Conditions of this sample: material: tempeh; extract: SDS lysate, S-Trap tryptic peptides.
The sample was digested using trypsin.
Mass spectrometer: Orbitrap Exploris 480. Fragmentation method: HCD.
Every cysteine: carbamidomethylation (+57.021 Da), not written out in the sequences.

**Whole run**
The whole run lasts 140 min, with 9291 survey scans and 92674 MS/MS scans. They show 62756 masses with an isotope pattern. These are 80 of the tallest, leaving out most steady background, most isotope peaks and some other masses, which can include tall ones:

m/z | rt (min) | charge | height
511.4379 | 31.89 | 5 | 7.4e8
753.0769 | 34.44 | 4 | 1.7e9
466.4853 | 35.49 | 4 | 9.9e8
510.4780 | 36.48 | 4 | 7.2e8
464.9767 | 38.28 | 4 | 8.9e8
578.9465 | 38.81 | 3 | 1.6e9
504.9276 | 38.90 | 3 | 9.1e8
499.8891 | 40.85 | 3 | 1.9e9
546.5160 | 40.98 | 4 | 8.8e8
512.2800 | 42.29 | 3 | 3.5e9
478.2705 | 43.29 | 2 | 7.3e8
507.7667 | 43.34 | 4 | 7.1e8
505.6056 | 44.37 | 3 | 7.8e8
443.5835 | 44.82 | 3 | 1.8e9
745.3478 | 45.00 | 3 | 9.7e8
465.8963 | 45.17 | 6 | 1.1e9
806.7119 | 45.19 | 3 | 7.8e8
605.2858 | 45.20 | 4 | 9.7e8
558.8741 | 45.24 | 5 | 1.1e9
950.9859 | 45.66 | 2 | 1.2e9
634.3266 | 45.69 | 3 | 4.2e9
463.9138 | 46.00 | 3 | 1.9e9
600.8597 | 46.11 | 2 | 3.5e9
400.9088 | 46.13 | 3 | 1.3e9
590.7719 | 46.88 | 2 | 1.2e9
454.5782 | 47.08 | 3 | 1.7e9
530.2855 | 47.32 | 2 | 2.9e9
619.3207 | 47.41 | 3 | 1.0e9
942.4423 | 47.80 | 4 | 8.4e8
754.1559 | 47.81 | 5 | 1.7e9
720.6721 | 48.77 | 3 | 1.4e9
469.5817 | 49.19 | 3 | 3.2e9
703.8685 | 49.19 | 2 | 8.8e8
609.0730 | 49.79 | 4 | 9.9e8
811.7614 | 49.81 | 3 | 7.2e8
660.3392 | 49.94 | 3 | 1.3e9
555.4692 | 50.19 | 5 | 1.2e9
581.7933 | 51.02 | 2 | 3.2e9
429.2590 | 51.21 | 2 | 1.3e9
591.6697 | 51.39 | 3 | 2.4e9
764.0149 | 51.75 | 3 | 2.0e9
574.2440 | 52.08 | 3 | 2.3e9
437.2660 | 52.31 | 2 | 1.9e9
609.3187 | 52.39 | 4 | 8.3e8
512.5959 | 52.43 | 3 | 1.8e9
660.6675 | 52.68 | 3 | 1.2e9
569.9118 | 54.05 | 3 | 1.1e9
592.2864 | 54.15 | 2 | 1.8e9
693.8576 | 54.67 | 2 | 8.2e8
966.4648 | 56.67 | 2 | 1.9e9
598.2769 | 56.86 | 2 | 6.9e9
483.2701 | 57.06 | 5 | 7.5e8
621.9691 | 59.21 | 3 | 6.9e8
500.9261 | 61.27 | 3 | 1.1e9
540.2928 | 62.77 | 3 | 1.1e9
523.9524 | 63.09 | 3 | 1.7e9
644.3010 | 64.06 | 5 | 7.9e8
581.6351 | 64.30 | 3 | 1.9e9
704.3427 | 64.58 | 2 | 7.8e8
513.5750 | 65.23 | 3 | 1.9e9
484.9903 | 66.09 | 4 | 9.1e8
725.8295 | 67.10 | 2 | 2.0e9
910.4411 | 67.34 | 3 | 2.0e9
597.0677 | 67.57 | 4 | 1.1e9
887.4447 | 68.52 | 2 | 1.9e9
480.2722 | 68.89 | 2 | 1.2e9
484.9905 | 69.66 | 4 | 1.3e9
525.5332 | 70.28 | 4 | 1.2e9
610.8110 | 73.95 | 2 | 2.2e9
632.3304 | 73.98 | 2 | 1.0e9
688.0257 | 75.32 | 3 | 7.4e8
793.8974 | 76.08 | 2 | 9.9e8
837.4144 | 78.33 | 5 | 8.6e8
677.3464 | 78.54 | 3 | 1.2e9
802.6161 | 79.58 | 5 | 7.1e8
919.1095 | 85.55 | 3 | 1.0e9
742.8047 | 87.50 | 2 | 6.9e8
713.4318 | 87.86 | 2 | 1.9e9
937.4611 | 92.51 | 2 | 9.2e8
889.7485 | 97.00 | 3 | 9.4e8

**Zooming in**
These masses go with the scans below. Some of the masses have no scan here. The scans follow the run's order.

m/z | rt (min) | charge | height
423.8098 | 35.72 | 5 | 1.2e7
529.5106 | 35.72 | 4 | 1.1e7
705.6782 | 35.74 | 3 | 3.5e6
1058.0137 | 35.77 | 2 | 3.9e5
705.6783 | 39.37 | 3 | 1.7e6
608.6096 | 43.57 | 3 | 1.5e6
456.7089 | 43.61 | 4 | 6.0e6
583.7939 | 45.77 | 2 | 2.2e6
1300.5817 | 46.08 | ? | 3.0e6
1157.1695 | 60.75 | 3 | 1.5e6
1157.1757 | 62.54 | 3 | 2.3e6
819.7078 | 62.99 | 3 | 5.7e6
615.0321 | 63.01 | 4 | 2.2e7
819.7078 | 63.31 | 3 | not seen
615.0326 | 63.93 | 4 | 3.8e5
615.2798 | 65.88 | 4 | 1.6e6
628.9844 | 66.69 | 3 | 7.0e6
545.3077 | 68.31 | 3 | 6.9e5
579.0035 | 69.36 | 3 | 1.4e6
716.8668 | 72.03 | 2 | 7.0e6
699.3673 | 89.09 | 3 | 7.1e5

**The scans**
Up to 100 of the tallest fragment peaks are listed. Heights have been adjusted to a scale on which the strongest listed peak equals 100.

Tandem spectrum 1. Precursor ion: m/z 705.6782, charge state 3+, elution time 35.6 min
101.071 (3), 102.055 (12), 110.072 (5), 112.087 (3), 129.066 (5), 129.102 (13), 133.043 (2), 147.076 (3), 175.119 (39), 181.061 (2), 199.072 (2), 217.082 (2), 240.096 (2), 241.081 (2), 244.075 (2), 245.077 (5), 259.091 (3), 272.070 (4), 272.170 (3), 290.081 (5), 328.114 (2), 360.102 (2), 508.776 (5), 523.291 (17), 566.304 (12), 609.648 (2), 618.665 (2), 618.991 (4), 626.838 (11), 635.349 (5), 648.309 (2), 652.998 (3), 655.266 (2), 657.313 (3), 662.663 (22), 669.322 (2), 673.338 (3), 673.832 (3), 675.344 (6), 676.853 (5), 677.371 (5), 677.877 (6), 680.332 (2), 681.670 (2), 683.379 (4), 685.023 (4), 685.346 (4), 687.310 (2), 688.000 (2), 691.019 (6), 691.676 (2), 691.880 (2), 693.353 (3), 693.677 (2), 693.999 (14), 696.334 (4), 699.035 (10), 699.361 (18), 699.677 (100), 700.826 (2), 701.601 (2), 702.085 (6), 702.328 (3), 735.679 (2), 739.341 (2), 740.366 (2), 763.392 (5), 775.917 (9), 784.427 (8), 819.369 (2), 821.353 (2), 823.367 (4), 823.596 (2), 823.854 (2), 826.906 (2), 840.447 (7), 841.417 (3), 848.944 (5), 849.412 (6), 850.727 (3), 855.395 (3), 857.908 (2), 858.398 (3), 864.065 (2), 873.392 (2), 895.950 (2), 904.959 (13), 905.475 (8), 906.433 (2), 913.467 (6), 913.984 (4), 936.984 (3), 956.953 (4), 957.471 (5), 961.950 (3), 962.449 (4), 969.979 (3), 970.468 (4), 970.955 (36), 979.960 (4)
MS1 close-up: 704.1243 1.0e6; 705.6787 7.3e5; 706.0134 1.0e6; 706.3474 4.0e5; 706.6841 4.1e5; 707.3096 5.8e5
Best match: ECEEGQIPRPRPQHPER, 99%
Marked peaks: p-H2O^3+ = 699.677, y(1) = 175.119, b(16)^2+ = 970.955, y(16)^3+ = 662.663, y(15)-NH3^2+ = 904.959, y(14)^3+ = 566.304, a(1) = 102.055, y(10)-NH3^2+ = 626.838, y(13)-NH3^2+ = 775.917, y(13)^2+ = 784.427, y(14)-NH3^2+ = 840.447, y(15)^2+ = 913.467, y(10)^2+ = 635.349, H immonium = 110.072, y(14)^2+ = 848.944, y(8)^2+ = 508.776, b(2) = 290.081, y(6) = 763.392, b(16)-NH3^2+ = 962.449, y(11)-NH3^2+ = 683.379, b(2)-H2O = 272.070, b(16)-H2O^2+ = 961.950, Q immonium = 101.071, R-NH3 immonium = 112.087, int(EE) = 259.091, b(15)^2+ = 906.433, y(5)-H2O = 648.309, b(14)^2+ = 857.908, int(EE-H2O) = 241.081, y(11)^2+ = 691.880, C(cam) immonium = 133.043

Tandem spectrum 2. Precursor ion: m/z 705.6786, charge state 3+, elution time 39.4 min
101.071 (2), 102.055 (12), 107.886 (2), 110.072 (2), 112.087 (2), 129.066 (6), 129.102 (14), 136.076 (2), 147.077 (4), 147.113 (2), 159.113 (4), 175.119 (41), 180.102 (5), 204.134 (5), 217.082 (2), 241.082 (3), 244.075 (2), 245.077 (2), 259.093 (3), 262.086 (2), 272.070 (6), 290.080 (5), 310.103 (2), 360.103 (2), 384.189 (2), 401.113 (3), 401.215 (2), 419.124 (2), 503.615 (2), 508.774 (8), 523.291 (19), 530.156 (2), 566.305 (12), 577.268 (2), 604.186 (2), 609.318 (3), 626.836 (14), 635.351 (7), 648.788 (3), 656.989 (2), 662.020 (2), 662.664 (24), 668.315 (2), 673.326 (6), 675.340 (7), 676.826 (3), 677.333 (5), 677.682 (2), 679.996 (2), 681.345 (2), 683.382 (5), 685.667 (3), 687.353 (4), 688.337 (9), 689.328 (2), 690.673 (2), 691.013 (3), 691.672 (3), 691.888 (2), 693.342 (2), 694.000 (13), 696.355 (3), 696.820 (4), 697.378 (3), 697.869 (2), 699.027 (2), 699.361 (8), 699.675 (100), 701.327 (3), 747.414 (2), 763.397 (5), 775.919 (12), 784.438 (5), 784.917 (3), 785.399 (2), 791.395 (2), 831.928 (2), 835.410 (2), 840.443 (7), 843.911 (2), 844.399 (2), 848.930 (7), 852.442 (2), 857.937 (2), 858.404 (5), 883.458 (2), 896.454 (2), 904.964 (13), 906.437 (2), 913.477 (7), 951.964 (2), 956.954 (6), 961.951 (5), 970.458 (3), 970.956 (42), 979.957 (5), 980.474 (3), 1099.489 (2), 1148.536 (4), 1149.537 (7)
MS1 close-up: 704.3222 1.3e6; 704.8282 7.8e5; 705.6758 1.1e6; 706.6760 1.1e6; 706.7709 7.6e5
The same precursor as scan 1, but 4 min later. Shared peaks include scan 1's y(1), y(8)^2+, y(10)^2+, y(11)^2+, y(13)^2+, y(14)^3+, y(15)^2+ and y(16)^3+.
Best match: ECEEGQIPRPRPQHPER, 99%
Marked peaks: p-H2O^3+ = 699.675, b(16)^2+ = 970.956, y(1) = 175.119, y(16)^3+ = 662.664, y(10)-NH3^2+ = 626.836, y(15)-NH3^2+ = 904.964, y(14)^3+ = 566.305, a(1) = 102.055, y(13)-NH3^2+ = 775.919, y(8)^2+ = 508.774, y(14)-NH3^2+ = 840.443, y(15)^2+ = 913.477, y(10)^2+ = 635.351, b(2)-H2O = 272.070, y(13)^2+ = 784.438, b(2) = 290.080, b(11)^2+ iso1 = 677.333, b(16)-H2O^2+ = 961.951, y(11)-NH3^2+ = 683.382, b(11)^2+ = 676.826, int(EE) = 259.093, y(15)^3+ = 609.318, int(EE-H2O) = 241.082, b(3)-H2O = 401.113, b(9) = 1099.489, a(2) = 262.086, y(3)-NH3 = 384.189, H immonium = 110.072, b(15)^2+ = 906.437, y(11)^2+ = 691.888, y(12)-NH3^2+ = 747.414, Q immonium = 101.071, b(11)-NH3^2+ = 668.315, b(4)-H2O = 530.156, y(3) = 401.215, R-NH3 immonium = 112.087, b(3) = 419.124

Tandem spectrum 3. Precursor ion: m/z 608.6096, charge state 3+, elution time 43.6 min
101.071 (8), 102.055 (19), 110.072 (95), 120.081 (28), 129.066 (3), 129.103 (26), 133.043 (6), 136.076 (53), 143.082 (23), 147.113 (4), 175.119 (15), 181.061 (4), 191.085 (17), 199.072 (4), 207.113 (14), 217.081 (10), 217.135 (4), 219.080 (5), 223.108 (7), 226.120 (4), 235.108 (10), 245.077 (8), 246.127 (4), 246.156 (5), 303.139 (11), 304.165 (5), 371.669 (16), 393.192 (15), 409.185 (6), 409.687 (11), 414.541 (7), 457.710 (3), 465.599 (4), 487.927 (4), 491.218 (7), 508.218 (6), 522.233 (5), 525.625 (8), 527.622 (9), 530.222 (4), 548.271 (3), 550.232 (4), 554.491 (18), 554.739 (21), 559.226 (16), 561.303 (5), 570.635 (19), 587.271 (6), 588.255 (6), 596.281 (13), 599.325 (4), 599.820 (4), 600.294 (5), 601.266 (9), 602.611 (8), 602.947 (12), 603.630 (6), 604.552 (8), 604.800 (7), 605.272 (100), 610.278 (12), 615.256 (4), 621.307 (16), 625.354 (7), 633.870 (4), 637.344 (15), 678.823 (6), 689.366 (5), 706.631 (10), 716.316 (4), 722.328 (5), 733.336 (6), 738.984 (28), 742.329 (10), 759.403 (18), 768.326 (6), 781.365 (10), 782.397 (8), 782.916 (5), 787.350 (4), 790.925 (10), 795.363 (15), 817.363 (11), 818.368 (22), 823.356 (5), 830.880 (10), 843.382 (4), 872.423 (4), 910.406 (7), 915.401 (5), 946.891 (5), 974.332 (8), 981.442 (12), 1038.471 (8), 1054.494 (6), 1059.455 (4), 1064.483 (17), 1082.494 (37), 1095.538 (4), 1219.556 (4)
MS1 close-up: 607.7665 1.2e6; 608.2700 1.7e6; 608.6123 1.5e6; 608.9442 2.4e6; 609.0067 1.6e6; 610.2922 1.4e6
Best match: YAFGRADEATHPDSMR, 99%
Marked peaks: y(5) = 605.272, H immonium = 110.072, Y immonium = 136.076, b(10) = 1082.494, F immonium = 120.081, E immonium = 102.055, int(SM-CO) = 191.085, b(10)-H2O = 1064.483, y(6)^2+ = 371.669, y(3) = 393.192, y(14)^2+ = 795.363, y(1) = 175.119, a(2) = 207.113, b(9) = 981.442, b(11)^2+ = 610.278, p-H2O^3+ iso1 = 602.947, y(5)^2+ = 303.139, b(2) = 235.108, y(6) = 742.329, y(15)^2+ = 830.880, b(7) = 781.365, int(DE-CO) = 217.081, b(11)-H2O^2+ = 601.266, int(DE) = 245.077, p-H2O^3+ = 602.611, b(8) = 910.406, b(9)^2+ = 491.218, a(10) = 1054.494, y(4) = 508.218, y(9)^2+ = 522.233, int(SM) = 219.080, b(11) = 1219.556, y(7) = 843.382, b(13)^2+ = 716.316, y(8)^2+ = 457.710

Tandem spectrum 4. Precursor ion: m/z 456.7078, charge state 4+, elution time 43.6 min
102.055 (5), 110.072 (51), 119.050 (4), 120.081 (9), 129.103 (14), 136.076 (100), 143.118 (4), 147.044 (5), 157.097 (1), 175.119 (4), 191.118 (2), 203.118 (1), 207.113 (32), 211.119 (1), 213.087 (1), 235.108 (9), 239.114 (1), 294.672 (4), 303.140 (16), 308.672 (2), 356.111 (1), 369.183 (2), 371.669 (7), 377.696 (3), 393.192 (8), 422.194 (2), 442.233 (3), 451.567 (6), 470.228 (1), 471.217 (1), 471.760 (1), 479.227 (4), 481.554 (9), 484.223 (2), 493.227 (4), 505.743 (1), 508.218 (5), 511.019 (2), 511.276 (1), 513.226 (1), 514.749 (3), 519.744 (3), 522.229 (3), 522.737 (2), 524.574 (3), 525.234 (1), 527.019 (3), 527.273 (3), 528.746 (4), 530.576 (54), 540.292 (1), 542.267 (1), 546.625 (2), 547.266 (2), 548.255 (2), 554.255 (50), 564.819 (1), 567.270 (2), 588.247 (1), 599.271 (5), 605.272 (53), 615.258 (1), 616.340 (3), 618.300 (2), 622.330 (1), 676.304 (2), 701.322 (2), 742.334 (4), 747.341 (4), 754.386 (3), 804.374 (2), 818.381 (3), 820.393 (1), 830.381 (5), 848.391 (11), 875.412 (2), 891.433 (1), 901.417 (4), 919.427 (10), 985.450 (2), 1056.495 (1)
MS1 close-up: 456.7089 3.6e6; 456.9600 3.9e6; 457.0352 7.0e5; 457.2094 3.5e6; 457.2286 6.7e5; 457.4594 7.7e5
Same neutral mass as scan 3, at another charge and at about the same time. Shared peaks include that scan's y(1), y(3), y(4), y(5), y(5)^2+, y(6), y(6)^2+ and y(9)^2+.
Best match: YAFGRADEATHPDSMR, 99%
Marked peaks: Y immonium = 136.076, y(14)^3+ = 530.576, y(5) = 605.272, H immonium = 110.072, y(15)^3+ = 554.255, a(2) = 207.113, y(5)^2+ = 303.140, b(2) = 235.108, y(13)^3+ = 481.554, F immonium = 120.081, y(3) = 393.192, y(6)^2+ = 371.669, y(4) = 508.218, E immonium = 102.055, y(1) = 175.119, y(6) = 742.334, y(9)^2+ = 522.229, y(7)^2+ = 422.194, int(PD) = 213.087, int(TH) = 239.114, y(5)-NH3 = 588.247, y(9)-H2O^2+ = 513.226, int(TH-CO) = 211.119

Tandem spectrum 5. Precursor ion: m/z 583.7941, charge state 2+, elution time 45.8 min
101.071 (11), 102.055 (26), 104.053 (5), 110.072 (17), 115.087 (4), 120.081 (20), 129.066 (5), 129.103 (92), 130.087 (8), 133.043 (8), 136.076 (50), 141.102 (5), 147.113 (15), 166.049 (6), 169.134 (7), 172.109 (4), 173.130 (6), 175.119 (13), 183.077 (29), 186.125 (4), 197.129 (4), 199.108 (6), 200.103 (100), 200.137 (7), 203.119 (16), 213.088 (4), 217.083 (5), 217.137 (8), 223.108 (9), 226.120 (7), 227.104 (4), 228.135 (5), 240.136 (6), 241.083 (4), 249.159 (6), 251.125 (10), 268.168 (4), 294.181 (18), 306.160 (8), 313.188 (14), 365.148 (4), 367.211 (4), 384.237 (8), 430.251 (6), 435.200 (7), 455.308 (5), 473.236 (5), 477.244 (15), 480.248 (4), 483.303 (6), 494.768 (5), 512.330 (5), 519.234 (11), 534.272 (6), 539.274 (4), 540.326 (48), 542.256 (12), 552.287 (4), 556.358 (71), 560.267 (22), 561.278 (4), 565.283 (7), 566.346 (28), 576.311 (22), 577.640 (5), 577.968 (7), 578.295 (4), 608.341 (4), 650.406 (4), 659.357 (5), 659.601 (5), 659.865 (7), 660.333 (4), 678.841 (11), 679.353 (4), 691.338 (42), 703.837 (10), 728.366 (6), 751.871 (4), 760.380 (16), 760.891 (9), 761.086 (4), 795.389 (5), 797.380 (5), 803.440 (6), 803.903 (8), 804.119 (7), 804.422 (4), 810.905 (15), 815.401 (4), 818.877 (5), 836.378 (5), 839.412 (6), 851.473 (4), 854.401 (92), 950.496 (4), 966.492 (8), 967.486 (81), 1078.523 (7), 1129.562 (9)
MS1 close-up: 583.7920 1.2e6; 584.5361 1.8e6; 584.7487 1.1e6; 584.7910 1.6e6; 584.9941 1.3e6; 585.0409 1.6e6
Best match: AQIYDVSQSR, 95%
Marked peaks: b(2) = 200.103, y(7) = 854.401, y(8) = 967.486, Y immonium = 136.076, y(6) = 691.338, b(2)-NH3 = 183.077, y(5) = 576.311, y(4) = 477.244, b(3) = 313.188, y(1) = 175.119, Q immonium = 101.071, y(9)-NH3 = 1078.523, y(9)-H2O^2+ = 539.274, a(2) = 172.109

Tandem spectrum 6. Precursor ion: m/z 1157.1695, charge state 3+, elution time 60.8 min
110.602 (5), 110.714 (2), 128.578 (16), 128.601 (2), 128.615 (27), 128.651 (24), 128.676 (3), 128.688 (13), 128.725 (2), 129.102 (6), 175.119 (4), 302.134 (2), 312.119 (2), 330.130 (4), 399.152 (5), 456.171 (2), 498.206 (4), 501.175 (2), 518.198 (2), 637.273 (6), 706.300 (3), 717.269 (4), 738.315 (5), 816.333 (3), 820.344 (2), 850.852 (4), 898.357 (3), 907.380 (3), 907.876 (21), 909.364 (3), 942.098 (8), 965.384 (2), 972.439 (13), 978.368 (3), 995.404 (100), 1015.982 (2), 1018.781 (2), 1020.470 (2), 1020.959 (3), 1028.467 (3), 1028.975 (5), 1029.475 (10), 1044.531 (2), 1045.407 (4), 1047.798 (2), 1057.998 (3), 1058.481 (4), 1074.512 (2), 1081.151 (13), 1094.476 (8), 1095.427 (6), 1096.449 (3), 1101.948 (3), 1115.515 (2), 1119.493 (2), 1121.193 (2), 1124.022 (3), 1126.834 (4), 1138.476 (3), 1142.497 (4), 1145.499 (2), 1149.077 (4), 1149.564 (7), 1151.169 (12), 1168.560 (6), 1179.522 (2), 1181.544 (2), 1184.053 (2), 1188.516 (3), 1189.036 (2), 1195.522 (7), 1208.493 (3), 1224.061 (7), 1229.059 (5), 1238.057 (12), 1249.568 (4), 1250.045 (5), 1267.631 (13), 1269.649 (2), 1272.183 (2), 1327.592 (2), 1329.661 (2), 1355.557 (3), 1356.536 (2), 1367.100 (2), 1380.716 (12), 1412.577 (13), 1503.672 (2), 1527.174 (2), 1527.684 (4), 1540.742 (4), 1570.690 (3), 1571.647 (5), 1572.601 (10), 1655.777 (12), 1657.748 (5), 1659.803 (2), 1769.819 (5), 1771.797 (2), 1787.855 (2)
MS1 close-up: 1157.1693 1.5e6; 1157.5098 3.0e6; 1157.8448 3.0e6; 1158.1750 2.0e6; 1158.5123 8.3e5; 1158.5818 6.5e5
Best match: [Acetyl]-ADTSGGDAVRPVVICDNKCGCTVPCTGGSTCR, 99%
Marked peaks: y(9) = 995.404, y(16)^2+ = 907.876, y(13) = 1412.577, y(30)^3+ = 1081.151, b(10) = 972.439, b(13) = 1267.631, p-H2O^3+ = 1151.169, b(14) = 1380.716, b(16) = 1655.777, b(23)^2+ = 1238.057, y(14) = 1572.601, b(19)^2+ = 1029.475, y(10) = 1094.476, y(11) = 1195.522, b(12) = 1168.560, y(6) = 637.273, b(23)-H2O^2+ = 1229.059, b(17) = 1769.819, y(7) = 738.315, b(4)-H2O = 399.152, y(1) = 175.119, y(9)^2+ = 498.206, b(15) = 1540.742, y(15)^2+ = 850.852, b(3) = 330.130, b(8) = 717.269, y(18)^2+ = 1045.407, y(28)^2+ iso1 = 1527.684, y(12) = 1355.557, y(29)^2+ = 1570.690, b(19)-NH3^2+ = 1020.959, y(8) = 898.357, b(9) = 816.333, b(22)^2+ = 1188.516, y(9)-NH3 = 978.368, b(20)^2+ = 1057.998, y(19)^2+ = 1101.948, b(3)-H2O = 312.119, y(31)^3+ = 1119.493, b(22)-H2O^2+ = 1179.522, b(19)-H2O^2+ = 1020.470, b(5)-H2O = 456.171, y(23)^2+ = 1327.592, y(17)^2+ = 965.384, a(3) = 302.134, y(28)^2+ = 1527.174

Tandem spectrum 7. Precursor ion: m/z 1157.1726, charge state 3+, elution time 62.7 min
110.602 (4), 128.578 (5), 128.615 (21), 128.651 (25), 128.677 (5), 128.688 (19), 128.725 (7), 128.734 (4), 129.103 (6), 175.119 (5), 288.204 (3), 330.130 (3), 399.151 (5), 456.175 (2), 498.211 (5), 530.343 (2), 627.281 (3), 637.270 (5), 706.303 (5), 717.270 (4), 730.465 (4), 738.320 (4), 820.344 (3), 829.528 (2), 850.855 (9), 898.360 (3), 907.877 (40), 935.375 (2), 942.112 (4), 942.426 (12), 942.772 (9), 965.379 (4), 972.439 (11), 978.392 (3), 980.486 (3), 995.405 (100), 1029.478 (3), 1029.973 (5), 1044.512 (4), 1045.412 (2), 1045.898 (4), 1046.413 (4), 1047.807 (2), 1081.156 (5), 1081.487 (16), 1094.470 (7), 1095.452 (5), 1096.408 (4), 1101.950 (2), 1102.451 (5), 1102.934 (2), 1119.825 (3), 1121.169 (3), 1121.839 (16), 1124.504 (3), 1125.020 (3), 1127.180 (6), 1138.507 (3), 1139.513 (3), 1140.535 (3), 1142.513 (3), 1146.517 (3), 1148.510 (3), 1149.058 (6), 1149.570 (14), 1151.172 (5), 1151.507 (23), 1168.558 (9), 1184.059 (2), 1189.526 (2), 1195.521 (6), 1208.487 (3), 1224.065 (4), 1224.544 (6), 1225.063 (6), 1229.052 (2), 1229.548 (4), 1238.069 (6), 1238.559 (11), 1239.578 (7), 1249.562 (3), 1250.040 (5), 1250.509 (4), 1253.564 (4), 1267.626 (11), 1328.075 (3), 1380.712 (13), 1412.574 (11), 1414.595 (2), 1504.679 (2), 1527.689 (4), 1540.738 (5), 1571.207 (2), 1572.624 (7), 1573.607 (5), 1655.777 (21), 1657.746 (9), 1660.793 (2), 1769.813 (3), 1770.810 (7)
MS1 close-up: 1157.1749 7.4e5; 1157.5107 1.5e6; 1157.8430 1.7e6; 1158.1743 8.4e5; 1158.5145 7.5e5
Same precursor as scan 6, but 2 min later. The peaks in common include scan 6's y(13), y(14), y(15)^2+, y(16)^2+, y(17)^2+, y(18)^2+, y(19)^2+ and y(30)^3+.
Best match: [Acetyl]-ADTSGGDAVRPVVICDNKCGCTVPCTGGSTCR, 99%
Marked peaks: y(9) = 995.405, y(16)^2+ = 907.877, p-NH3^3+ = 1151.507, b(16) = 1655.777, y(30)^3+ iso1 = 1081.487, b(14) = 1380.712, b(13) = 1267.626, b(10) = 972.439, y(13) = 1412.574, y(15)^2+ = 850.855, b(12) = 1168.558, y(10) = 1094.470, y(14) = 1572.624, y(11) = 1195.521, b(23)^2+ = 1238.069, b(19)^2+ iso1 = 1029.973, y(30)^3+ = 1081.156, b(15) = 1540.738, y(6) = 637.270, y(1) = 175.119, p-H2O^3+ = 1151.172, b(4)-H2O = 399.151, y(9)^2+ = 498.211, y(19)^2+ iso1 = 1102.451, b(23)-NH3^2+ = 1229.548, b(8) = 717.270, y(17)^2+ = 965.379, y(7) = 738.320, b(19)^2+ = 1029.478, b(3) = 330.130, y(8) = 898.360, b(17) = 1769.813, y(22)^2+ = 1249.562, y(9)-NH3 = 978.392, y(19)^2+ = 1101.950, b(23)-H2O^2+ = 1229.052, b(5)-H2O = 456.175, y(18)^2+ = 1045.412

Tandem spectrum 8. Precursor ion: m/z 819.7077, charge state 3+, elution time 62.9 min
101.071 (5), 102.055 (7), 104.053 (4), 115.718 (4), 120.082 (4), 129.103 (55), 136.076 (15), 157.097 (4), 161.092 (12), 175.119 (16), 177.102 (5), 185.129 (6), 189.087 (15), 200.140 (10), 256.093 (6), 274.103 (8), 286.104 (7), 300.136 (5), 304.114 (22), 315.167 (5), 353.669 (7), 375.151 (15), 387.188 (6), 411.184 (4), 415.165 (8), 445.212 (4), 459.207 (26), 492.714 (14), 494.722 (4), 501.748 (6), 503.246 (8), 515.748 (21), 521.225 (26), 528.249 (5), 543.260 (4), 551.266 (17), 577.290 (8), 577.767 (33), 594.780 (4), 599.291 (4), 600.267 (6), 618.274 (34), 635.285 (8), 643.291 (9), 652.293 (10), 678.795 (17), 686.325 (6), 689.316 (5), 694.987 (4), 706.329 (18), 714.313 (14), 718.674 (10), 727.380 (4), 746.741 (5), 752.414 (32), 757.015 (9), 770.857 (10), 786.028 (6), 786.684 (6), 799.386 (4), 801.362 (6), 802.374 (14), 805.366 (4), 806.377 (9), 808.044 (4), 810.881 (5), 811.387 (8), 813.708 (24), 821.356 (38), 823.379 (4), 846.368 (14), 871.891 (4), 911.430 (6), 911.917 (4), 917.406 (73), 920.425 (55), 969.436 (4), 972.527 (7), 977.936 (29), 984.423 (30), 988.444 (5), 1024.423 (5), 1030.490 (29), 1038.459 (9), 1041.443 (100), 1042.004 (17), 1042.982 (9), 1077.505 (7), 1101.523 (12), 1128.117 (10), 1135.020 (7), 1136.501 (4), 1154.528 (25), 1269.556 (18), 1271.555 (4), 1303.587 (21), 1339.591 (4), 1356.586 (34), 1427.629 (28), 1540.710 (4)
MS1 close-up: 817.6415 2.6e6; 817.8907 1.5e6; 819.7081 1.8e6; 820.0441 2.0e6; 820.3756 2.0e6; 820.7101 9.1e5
Best match: TSDAKDPMAIASDLGYDENCKR, 99%
Marked peaks: y(8) = 1041.443, b(9) = 917.406, y(16)^2+ = 920.425, y(6) = 821.356, y(11) = 1356.586, b(6) = 618.274, y(9)^2+ = 577.767, y(7) = 984.423, y(17)^2+ = 977.936, b(10) = 1030.490, y(12) = 1427.629, y(8)^2+ = 521.225, b(9)^2+ = 459.207, y(9) = 1154.528, p-H2O^3+ = 813.708, b(3) = 304.114, b(10)^2+ = 515.748, b(13) = 1303.587, y(10) = 1269.556, y(5) = 706.329, b(11)^2+ = 551.266, y(11)^2+ = 678.795, y(1) = 175.119, b(2) = 189.087, b(4) = 375.151, Y immonium = 136.076, y(12)^2+ = 714.313, y(7)^2+ = 492.714, b(8) = 846.368, b(11) = 1101.523, a(2) = 161.092, b(13)^2+ = 652.293, y(19)^3+ = 718.674, y(13)^2+ = 770.857, int(AK) = 200.140, b(13)-H2O^2+ = 643.291, y(20)^3+ = 757.015, y(14)^2+ = 806.377, b(5) = 503.246, int(SDA) = 274.103, int(DPMA) = 415.165, y(4) = 577.290, y(10)^2+ = 635.285, b(3)-H2O = 286.104, y(20)^2+ = 1135.020, y(5)^2+ = 353.669, E immonium = 102.055, y(19)^2+ = 1077.505, b(6)-H2O = 600.267, int(SDA-H2O) = 256.093, int(AI) = 185.129, y(21)^3+ = 786.028, int(IASD) = 387.188, y(8)-NH3 = 1024.423, int(DAK) = 315.167, int(PMA) = 300.136, y(16)-NH3^2+ = 911.917, y(6)^2+ = 411.184, M immonium = 104.053, b(12)^2+ = 594.780, y(13) = 1540.710, y(15)^2+ = 871.891

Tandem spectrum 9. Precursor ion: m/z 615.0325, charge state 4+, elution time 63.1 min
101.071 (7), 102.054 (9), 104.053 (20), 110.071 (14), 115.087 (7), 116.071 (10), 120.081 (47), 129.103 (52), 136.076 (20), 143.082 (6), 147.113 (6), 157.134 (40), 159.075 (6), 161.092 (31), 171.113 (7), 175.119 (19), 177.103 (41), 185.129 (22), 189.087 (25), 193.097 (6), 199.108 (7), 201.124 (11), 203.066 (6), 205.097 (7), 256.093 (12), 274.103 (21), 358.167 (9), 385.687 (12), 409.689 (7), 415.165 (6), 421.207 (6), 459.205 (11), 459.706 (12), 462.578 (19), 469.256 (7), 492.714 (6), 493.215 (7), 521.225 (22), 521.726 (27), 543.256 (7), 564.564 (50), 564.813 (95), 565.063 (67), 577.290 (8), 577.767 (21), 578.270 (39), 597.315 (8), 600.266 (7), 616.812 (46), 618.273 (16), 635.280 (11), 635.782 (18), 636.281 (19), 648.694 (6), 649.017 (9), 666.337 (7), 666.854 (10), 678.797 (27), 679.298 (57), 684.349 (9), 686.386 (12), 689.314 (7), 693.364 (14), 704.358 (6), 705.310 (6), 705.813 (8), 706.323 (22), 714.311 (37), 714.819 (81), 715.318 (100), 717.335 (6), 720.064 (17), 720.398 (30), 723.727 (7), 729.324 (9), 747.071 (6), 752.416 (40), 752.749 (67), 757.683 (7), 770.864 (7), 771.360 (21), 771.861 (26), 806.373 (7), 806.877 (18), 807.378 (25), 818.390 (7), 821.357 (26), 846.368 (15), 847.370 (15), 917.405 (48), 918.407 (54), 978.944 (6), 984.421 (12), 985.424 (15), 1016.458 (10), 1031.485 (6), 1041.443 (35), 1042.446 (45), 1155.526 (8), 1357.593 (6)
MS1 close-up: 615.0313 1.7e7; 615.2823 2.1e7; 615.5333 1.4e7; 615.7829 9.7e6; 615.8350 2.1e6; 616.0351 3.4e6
The same neutral mass as scan 8, in a different charge state and at about the same time. The peaks in common include scan 8's y(8), y(8)^2+, y(9)^2+, y(10)^2+, y(11)^2+, y(12)^2+, y(13)^2+ and y(14)^2+.
Best match: TSDAKDPMAIASDLGYDENCKR, 99%
Marked peaks: b(9) iso1 = 918.407, b(9) = 917.405, y(8) iso1 = 1042.446, y(12)^2+ = 714.311, y(8) = 1041.443, a(2) = 161.092, y(11)^2+ = 678.797, y(8)^2+ iso1 = 521.726, y(6) = 821.357, b(2) = 189.087, y(8)^2+ = 521.225, int(SDA) = 274.103, y(9)^2+ = 577.767, Y immonium = 136.076, M immonium = 104.053, y(1) = 175.119, b(6) = 618.273, y(7) iso1 = 985.424, b(8) iso1 = 847.370, b(8) = 846.368, y(7) = 984.421, b(9)^2+ iso1 = 459.706, int(SDA-H2O) = 256.093, y(10)^2+ = 635.280, b(9)^2+ = 459.205, E immonium = 102.054, b(7)^2+ = 358.167, y(12)-H2O^2+ iso1 = 705.813, y(4) = 577.290, y(13)^2+ = 770.864, y(14)^2+ = 806.373, b(6)-H2O = 600.266, int(DPMA) = 415.165, y(7)^2+ = 492.714, y(12)-H2O^2+ = 705.310

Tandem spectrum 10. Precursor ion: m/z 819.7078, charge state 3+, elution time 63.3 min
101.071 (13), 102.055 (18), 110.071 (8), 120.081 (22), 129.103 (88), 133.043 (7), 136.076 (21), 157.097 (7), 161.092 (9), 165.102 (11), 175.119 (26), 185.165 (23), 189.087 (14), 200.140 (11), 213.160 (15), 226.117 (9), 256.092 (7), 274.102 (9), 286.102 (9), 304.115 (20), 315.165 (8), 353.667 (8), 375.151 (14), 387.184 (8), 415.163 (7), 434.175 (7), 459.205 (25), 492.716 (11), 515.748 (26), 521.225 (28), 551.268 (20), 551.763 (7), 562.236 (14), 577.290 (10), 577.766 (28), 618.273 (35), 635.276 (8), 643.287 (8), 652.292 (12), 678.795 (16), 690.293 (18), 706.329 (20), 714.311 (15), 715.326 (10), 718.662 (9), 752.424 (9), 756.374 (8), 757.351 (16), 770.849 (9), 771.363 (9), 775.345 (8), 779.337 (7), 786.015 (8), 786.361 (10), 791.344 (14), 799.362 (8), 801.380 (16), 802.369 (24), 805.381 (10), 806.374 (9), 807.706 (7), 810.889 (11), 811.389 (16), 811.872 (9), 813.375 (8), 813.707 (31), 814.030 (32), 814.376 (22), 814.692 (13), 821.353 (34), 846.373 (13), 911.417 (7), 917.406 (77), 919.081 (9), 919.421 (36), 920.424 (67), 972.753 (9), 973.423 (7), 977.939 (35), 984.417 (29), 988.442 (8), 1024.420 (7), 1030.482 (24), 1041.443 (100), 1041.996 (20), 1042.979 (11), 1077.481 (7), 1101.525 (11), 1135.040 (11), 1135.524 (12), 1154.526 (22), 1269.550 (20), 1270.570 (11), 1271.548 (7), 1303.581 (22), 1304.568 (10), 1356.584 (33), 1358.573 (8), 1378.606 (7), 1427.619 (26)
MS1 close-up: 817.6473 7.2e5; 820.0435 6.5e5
The same precursor as scan 8 and at about the same time. Recurring here: that scan's y(11), y(11)^2+, y(12), y(12)^2+, y(13)^2+, y(14)^2+, y(16)^2+ and y(17)^2+.
Best match: TSDAKDPMAIASDLGYDENCKR, 99%
Marked peaks: y(8) = 1041.443, b(9) = 917.406, y(16)^2+ = 920.424, b(6) = 618.273, y(17)^2+ = 977.939, y(6) = 821.353, y(11) = 1356.584, p-NH3^3+ = 814.030, p-H2O^3+ = 813.707, y(7) = 984.417, y(8)^2+ = 521.225, y(9)^2+ = 577.766, y(12) = 1427.619, y(1) = 175.119, b(10)^2+ = 515.748, b(9)^2+ = 459.205, b(10) = 1030.482, y(9) = 1154.526, b(13) = 1303.581, Y immonium = 136.076, y(5) = 706.329, y(10) = 1269.550, y(18)^2+ = 1041.996, b(11)^2+ = 551.268, b(3) = 304.115, E immonium = 102.055, y(11)^2+ = 678.795, y(12)^2+ = 714.311, b(4) = 375.151, b(2) = 189.087, b(8) = 846.373, b(13)^2+ = 652.292, y(7)^2+ = 492.716, b(11) = 1101.525, int(AK) = 200.140, y(4) = 577.290, b(7) = 715.326, int(SDA) = 274.102, y(13)^2+ = 770.849, a(2) = 161.092, y(14)^2+ = 806.374, b(3)-H2O = 286.102, y(10)^2+ = 635.276, y(5)^2+ = 353.667, b(13)-H2O^2+ = 643.287, int(DAK) = 315.165, int(DPMA) = 415.163, C(cam) immonium = 133.043, y(16)-H2O^2+ = 911.417, int(SDA-H2O) = 256.092, y(8)-NH3 = 1024.420

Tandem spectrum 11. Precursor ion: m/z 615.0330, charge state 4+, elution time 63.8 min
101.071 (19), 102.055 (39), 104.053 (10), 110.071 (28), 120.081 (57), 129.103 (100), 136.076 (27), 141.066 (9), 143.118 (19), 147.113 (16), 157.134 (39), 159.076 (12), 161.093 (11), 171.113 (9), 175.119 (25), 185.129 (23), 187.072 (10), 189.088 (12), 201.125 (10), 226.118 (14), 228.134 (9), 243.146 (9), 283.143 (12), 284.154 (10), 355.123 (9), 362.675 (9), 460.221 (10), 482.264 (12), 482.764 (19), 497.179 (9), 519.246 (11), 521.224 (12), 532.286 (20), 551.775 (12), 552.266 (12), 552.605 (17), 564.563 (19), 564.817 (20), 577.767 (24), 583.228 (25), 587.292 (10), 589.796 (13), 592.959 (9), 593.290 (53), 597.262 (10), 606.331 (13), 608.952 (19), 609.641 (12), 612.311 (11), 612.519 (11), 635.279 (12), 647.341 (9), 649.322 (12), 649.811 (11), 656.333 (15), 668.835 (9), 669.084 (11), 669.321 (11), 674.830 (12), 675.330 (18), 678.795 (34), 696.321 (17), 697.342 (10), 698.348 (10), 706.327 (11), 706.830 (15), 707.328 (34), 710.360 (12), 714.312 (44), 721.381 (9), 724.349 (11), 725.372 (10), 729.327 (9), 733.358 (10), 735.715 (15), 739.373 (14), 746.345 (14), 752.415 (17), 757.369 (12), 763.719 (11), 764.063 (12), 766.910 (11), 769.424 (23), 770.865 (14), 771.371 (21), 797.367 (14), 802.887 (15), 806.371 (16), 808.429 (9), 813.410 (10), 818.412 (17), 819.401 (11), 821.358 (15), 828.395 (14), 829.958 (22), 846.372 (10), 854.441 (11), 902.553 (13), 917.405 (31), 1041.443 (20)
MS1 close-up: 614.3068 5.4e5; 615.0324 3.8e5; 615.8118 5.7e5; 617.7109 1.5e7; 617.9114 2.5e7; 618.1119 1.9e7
The same neutral mass as scan 10, at another charge and at about the same time. Recurring here: scan 10's y(8), y(8)^2+, y(9)^2+, y(10)^2+, y(11)^2+, y(12)^2+, y(13)^2+ and y(14)^2+.
Best match: TSDAKDPMAIASDLGYDENCKR, 99%
Marked peaks: y(12)^2+ = 714.312, E immonium = 102.055, y(11)^2+ = 678.795, b(9) = 917.405, Y immonium = 136.076, y(1) = 175.119, y(9)^2+ = 577.767, y(13)^2+ iso1 = 771.371, y(8) = 1041.443, y(14)^2+ = 806.371, y(6) = 821.358, y(13)^2+ = 770.865, y(14)-H2O^2+ = 797.367, b(2) = 189.088, y(10)^2+ = 635.279, y(8)^2+ = 521.224, a(2) = 161.093, y(5) = 706.327, M immonium = 104.053, b(8) = 846.372

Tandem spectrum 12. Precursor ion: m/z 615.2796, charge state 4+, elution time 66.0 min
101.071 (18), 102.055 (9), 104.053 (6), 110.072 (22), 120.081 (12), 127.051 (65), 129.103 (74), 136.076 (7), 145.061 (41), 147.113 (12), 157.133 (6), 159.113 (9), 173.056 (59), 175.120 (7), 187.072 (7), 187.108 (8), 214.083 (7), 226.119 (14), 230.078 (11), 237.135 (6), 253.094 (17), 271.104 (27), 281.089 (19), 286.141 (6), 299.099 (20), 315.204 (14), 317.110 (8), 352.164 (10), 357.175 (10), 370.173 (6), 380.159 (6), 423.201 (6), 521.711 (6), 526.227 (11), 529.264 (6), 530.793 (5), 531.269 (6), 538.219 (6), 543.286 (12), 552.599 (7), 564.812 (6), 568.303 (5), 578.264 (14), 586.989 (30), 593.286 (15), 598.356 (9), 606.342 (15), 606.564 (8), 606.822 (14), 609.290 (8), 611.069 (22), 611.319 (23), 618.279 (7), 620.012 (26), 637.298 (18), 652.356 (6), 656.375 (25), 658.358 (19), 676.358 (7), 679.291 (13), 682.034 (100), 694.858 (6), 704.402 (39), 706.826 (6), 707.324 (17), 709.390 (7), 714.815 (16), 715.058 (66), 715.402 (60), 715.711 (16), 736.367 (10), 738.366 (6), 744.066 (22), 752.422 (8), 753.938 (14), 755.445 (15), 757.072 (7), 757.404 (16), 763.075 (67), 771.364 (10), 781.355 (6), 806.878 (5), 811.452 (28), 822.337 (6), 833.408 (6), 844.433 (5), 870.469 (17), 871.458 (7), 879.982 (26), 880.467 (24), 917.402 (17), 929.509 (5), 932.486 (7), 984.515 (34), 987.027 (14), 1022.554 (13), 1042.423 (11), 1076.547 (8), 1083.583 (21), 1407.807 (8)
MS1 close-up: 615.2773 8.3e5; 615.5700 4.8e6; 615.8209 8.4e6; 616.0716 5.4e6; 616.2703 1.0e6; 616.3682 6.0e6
Relative to scan 11, this peptide measures about 0.99 Da heavier. The peaks in common include scan 11's b(9) and y(1). Shifted by that mass, divided by the ion's charge: that scan's y(5) to 707.324, y(6) to 822.337, y(8) to 1042.423, y(8)^2+ to 521.711, y(11)^2+ to 679.291.
Best match: TSDAKDPMAIASDLGYDEN[Deamidated]CKR, 85%; or another sequence or form, 15%
Marked peaks: b(9) = 917.402, y(5) = 707.324, y(12)^2+ = 714.815, y(4) = 578.264, y(11)^2+ = 679.291, y(8) = 1042.423, y(13)^2+ = 771.364, E immonium = 102.055, Y immonium = 136.076, y(1) = 175.120, b(6) = 618.279, M immonium = 104.053, y(8)^2+ = 521.711, y(6) = 822.337, y(14)^2+ = 806.878

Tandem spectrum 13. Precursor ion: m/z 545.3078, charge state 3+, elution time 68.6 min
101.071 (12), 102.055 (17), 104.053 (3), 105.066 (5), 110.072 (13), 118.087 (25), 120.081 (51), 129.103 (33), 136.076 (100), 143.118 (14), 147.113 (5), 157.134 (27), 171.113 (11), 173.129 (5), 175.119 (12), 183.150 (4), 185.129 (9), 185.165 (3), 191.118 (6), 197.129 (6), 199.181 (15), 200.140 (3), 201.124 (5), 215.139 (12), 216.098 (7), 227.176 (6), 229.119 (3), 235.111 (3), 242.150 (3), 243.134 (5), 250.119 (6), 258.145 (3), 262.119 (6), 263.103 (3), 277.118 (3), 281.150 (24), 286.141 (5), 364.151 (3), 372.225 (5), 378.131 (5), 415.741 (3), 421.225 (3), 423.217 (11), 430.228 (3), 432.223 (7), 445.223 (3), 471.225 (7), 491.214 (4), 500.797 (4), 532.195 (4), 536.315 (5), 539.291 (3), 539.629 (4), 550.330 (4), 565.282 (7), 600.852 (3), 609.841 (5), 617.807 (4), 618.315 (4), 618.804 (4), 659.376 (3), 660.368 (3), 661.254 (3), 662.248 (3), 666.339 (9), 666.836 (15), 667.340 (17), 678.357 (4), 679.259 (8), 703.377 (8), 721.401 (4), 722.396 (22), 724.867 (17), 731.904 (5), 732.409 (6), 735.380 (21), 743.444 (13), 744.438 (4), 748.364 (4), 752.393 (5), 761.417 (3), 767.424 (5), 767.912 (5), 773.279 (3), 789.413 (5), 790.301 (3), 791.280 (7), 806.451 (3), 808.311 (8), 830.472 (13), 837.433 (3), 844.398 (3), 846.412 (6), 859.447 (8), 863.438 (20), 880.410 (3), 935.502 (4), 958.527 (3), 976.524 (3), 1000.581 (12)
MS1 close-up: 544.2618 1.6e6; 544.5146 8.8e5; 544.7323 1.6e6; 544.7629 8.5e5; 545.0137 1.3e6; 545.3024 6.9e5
Best match: VADFTVGLSPETLRK at M+1, 99%
Marked peaks: F immonium = 120.081, y(1)-H2O = 129.103, b(14)-NH3^2+ = 735.380, E immonium = 102.055, a(2) = 143.118, y(6) = 743.444, y(7) = 830.472, y(9) = 1000.581, b(2) = 171.113, y(13)^2+ iso1 = 732.409, b(3) = 286.141, y(13)^2+ = 731.904, y(6)^2+ = 372.225, y(14)^2+ = 767.424, y(1) = 147.113, p-NH3^3+ iso1 = 539.629, y(10)^2+ = 550.330, y(9)^2+ = 500.797, y(11)^2+ = 600.852, p-NH3^3+ = 539.291, y(3)-NH3^2+ = 200.140, int(DFT) = 364.151, a(3) = 258.145, y(7)^2+ = 415.741

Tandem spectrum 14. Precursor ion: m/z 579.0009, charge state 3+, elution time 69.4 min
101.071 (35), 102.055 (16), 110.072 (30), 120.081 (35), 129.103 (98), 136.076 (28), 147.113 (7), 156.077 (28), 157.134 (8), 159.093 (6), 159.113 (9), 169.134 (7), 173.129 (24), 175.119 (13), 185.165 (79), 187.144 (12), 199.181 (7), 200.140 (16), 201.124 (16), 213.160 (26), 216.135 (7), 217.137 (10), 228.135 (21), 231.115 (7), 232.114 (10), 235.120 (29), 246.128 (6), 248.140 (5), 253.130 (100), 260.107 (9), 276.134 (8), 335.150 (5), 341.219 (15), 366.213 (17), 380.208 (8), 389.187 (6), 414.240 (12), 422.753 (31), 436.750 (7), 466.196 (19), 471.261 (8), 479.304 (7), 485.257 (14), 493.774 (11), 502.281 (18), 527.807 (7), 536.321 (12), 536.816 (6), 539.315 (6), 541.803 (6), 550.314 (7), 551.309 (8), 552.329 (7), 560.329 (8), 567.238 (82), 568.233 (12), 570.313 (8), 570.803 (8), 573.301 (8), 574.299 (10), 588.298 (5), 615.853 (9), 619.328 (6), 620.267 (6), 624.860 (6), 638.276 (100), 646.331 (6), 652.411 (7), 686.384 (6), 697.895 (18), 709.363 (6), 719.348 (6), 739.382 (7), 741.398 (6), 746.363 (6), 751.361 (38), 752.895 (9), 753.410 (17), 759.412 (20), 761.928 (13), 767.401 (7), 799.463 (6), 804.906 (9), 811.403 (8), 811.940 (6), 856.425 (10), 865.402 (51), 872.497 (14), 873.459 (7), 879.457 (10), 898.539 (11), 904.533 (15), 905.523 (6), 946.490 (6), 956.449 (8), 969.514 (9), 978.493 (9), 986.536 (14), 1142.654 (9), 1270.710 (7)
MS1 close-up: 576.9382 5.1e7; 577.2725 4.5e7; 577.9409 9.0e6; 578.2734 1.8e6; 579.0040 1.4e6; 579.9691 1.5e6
Best match: IVQFQSKPNTILLPH, 99%
Marked peaks: y(2) = 253.130, a(2) = 185.165, F immonium = 120.081, Q immonium = 101.071, H immonium = 110.072, y(2)-H2O = 235.120, y(1) = 156.077, b(2) = 213.160, y(12)^2+ = 697.895, y(3) = 366.213, y(13)-NH3^2+ = 753.410, b(3) = 341.219, y(8) = 904.533, y(13)^2+ = 761.928, y(11)-NH3^2+ = 615.853, b(4)-NH3 = 471.261, y(10)^2+ = 560.329, y(4) = 479.304

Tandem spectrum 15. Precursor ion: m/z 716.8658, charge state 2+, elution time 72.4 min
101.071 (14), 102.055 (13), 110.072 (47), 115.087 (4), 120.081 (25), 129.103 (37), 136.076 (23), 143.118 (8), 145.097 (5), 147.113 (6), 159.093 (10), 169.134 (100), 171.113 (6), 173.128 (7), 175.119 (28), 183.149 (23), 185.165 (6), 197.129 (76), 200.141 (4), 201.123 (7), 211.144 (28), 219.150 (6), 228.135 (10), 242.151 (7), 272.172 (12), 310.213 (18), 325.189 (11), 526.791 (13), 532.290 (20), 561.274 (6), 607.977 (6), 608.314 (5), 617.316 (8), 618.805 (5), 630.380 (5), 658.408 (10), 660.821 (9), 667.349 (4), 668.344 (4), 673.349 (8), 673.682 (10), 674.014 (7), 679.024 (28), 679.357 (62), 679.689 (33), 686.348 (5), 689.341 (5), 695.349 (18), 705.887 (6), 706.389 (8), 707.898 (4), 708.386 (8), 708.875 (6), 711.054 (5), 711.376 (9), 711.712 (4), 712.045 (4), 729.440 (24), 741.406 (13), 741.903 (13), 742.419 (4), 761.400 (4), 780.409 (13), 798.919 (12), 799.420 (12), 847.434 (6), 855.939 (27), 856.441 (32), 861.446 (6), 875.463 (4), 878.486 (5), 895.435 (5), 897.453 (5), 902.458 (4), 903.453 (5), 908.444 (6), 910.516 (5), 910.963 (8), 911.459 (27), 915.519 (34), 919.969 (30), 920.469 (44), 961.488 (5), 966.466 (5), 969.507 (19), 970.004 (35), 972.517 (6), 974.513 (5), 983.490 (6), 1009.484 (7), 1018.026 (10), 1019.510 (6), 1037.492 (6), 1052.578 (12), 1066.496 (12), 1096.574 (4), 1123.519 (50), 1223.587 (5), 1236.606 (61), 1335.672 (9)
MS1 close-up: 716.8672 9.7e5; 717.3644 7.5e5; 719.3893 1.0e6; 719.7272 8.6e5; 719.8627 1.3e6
Best match: PVLGGNDTFPYPR, 99%
Marked peaks: a(2) = 169.134, b(2) = 197.129, y(5) = 679.357, y(11) = 1236.606, y(10) = 1123.519, y(1) = 175.119, F immonium = 120.081, Y immonium = 136.076, y(4) = 532.290, b(3) = 310.213, y(6) = 780.409, y(2) = 272.172, y(9) = 1066.496, int(LGG) = 228.135, y(12) = 1335.672, y(8) = 1009.484, y(7) = 895.435, y(11)^2+ = 618.805, y(12)^2+ = 668.344

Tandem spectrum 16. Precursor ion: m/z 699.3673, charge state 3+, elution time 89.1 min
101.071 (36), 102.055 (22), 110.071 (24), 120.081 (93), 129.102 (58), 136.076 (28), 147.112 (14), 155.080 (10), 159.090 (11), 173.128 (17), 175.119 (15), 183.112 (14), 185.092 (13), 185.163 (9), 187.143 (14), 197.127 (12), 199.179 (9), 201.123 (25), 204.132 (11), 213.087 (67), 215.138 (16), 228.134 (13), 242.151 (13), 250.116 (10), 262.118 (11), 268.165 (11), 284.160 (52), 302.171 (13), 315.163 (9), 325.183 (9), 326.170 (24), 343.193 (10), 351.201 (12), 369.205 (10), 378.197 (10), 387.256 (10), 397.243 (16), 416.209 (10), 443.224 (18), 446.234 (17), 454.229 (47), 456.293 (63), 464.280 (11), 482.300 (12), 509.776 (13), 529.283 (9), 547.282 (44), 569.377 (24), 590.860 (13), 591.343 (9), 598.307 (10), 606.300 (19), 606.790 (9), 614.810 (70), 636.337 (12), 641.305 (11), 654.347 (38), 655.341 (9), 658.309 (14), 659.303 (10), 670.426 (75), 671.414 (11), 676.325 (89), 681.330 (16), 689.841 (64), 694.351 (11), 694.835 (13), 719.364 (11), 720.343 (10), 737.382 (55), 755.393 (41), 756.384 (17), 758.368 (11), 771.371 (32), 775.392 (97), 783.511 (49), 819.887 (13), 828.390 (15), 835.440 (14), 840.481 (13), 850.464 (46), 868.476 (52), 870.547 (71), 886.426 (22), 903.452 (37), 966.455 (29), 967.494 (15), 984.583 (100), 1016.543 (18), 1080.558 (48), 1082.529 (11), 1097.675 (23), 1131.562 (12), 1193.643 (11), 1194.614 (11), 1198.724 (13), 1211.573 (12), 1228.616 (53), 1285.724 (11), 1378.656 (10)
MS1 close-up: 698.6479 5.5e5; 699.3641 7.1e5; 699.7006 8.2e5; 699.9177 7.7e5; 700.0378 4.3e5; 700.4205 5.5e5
Best match: PGLTIGDTIPDLQVETNQGK, 85%; or PGITIGDTIPDLQVETNQGK, 15%
Marked peaks, taking the likeliest candidate: y(7) = 775.392, y(6) = 676.325, y(11)^2+ = 614.810, y(1)-H2O = 129.102, b(8)-H2O = 737.382, y(11) = 1228.616, b(9) = 868.476, b(11) = 1080.558, int(PDLQ) = 454.229, b(9)-H2O = 850.464, y(5) = 547.282, b(8) = 755.393, b(7) = 654.347, y(8) = 903.452, Q immonium = 101.071, int(IPD) = 326.170, E immonium = 102.055, y(8)-NH3 = 886.426, y(11)-NH3^2+ = 606.300, y(8)-H2O^2+ = 443.224, y(9) = 1016.543, y(4) = 446.234, y(6)-H2O = 658.309, y(1) = 147.112, a(9) = 840.481, b(5) = 482.300, y(10) = 1131.562, b(7)-H2O = 636.337, b(4)-H2O = 351.201, y(7)-NH3 = 758.368, b(3) = 268.165, b(12) = 1193.643, y(2) = 204.132, b(2) = 155.080, y(6)-NH3 = 659.303, y(3)-NH3 = 315.163
Probably co-isolated: ISTLNSLTLPALR, charge 2, m/z 699.92; its peaks: y(1) = 175.119, b(2) = 201.123, b(3) = 302.171, y(4) = 456.293, y(5) = 569.377, y(6) = 670.426, y(7) = 783.511, y(9) = 984.583

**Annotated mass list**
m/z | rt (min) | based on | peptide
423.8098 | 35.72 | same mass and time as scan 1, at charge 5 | ECEEGQIPRPRPQHPER
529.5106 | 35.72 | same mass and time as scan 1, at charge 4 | ECEEGQIPRPRPQHPER
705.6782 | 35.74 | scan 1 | ECEEGQIPRPRPQHPER
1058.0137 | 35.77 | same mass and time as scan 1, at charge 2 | ECEEGQIPRPRPQHPER
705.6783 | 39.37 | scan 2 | ECEEGQIPRPRPQHPER
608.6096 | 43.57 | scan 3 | YAFGRADEATHPDSMR
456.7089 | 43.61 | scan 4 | YAFGRADEATHPDSMR
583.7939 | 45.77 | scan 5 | AQIYDVSQSR
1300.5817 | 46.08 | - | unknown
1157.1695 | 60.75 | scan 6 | [Acetyl]-ADTSGGDAVRPVVICDNKCGCTVPCTGGSTCR
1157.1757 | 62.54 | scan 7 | [Acetyl]-ADTSGGDAVRPVVICDNKCGCTVPCTGGSTCR
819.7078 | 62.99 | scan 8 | TSDAKDPMAIASDLGYDENCKR
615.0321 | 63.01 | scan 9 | TSDAKDPMAIASDLGYDENCKR
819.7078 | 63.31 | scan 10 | TSDAKDPMAIASDLGYDENCKR
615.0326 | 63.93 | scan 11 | TSDAKDPMAIASDLGYDENCKR
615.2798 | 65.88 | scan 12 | TSDAKDPMAIASDLGYDEN[Deamidated]CKR
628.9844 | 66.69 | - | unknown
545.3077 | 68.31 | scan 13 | VADFTVGLSPETLRK at M+1
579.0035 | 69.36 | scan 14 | IVQFQSKPNTILLPH
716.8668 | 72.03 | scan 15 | PVLGGNDTFPYPR
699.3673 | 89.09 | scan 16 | PGLTIGDTIPDLQVETNQGK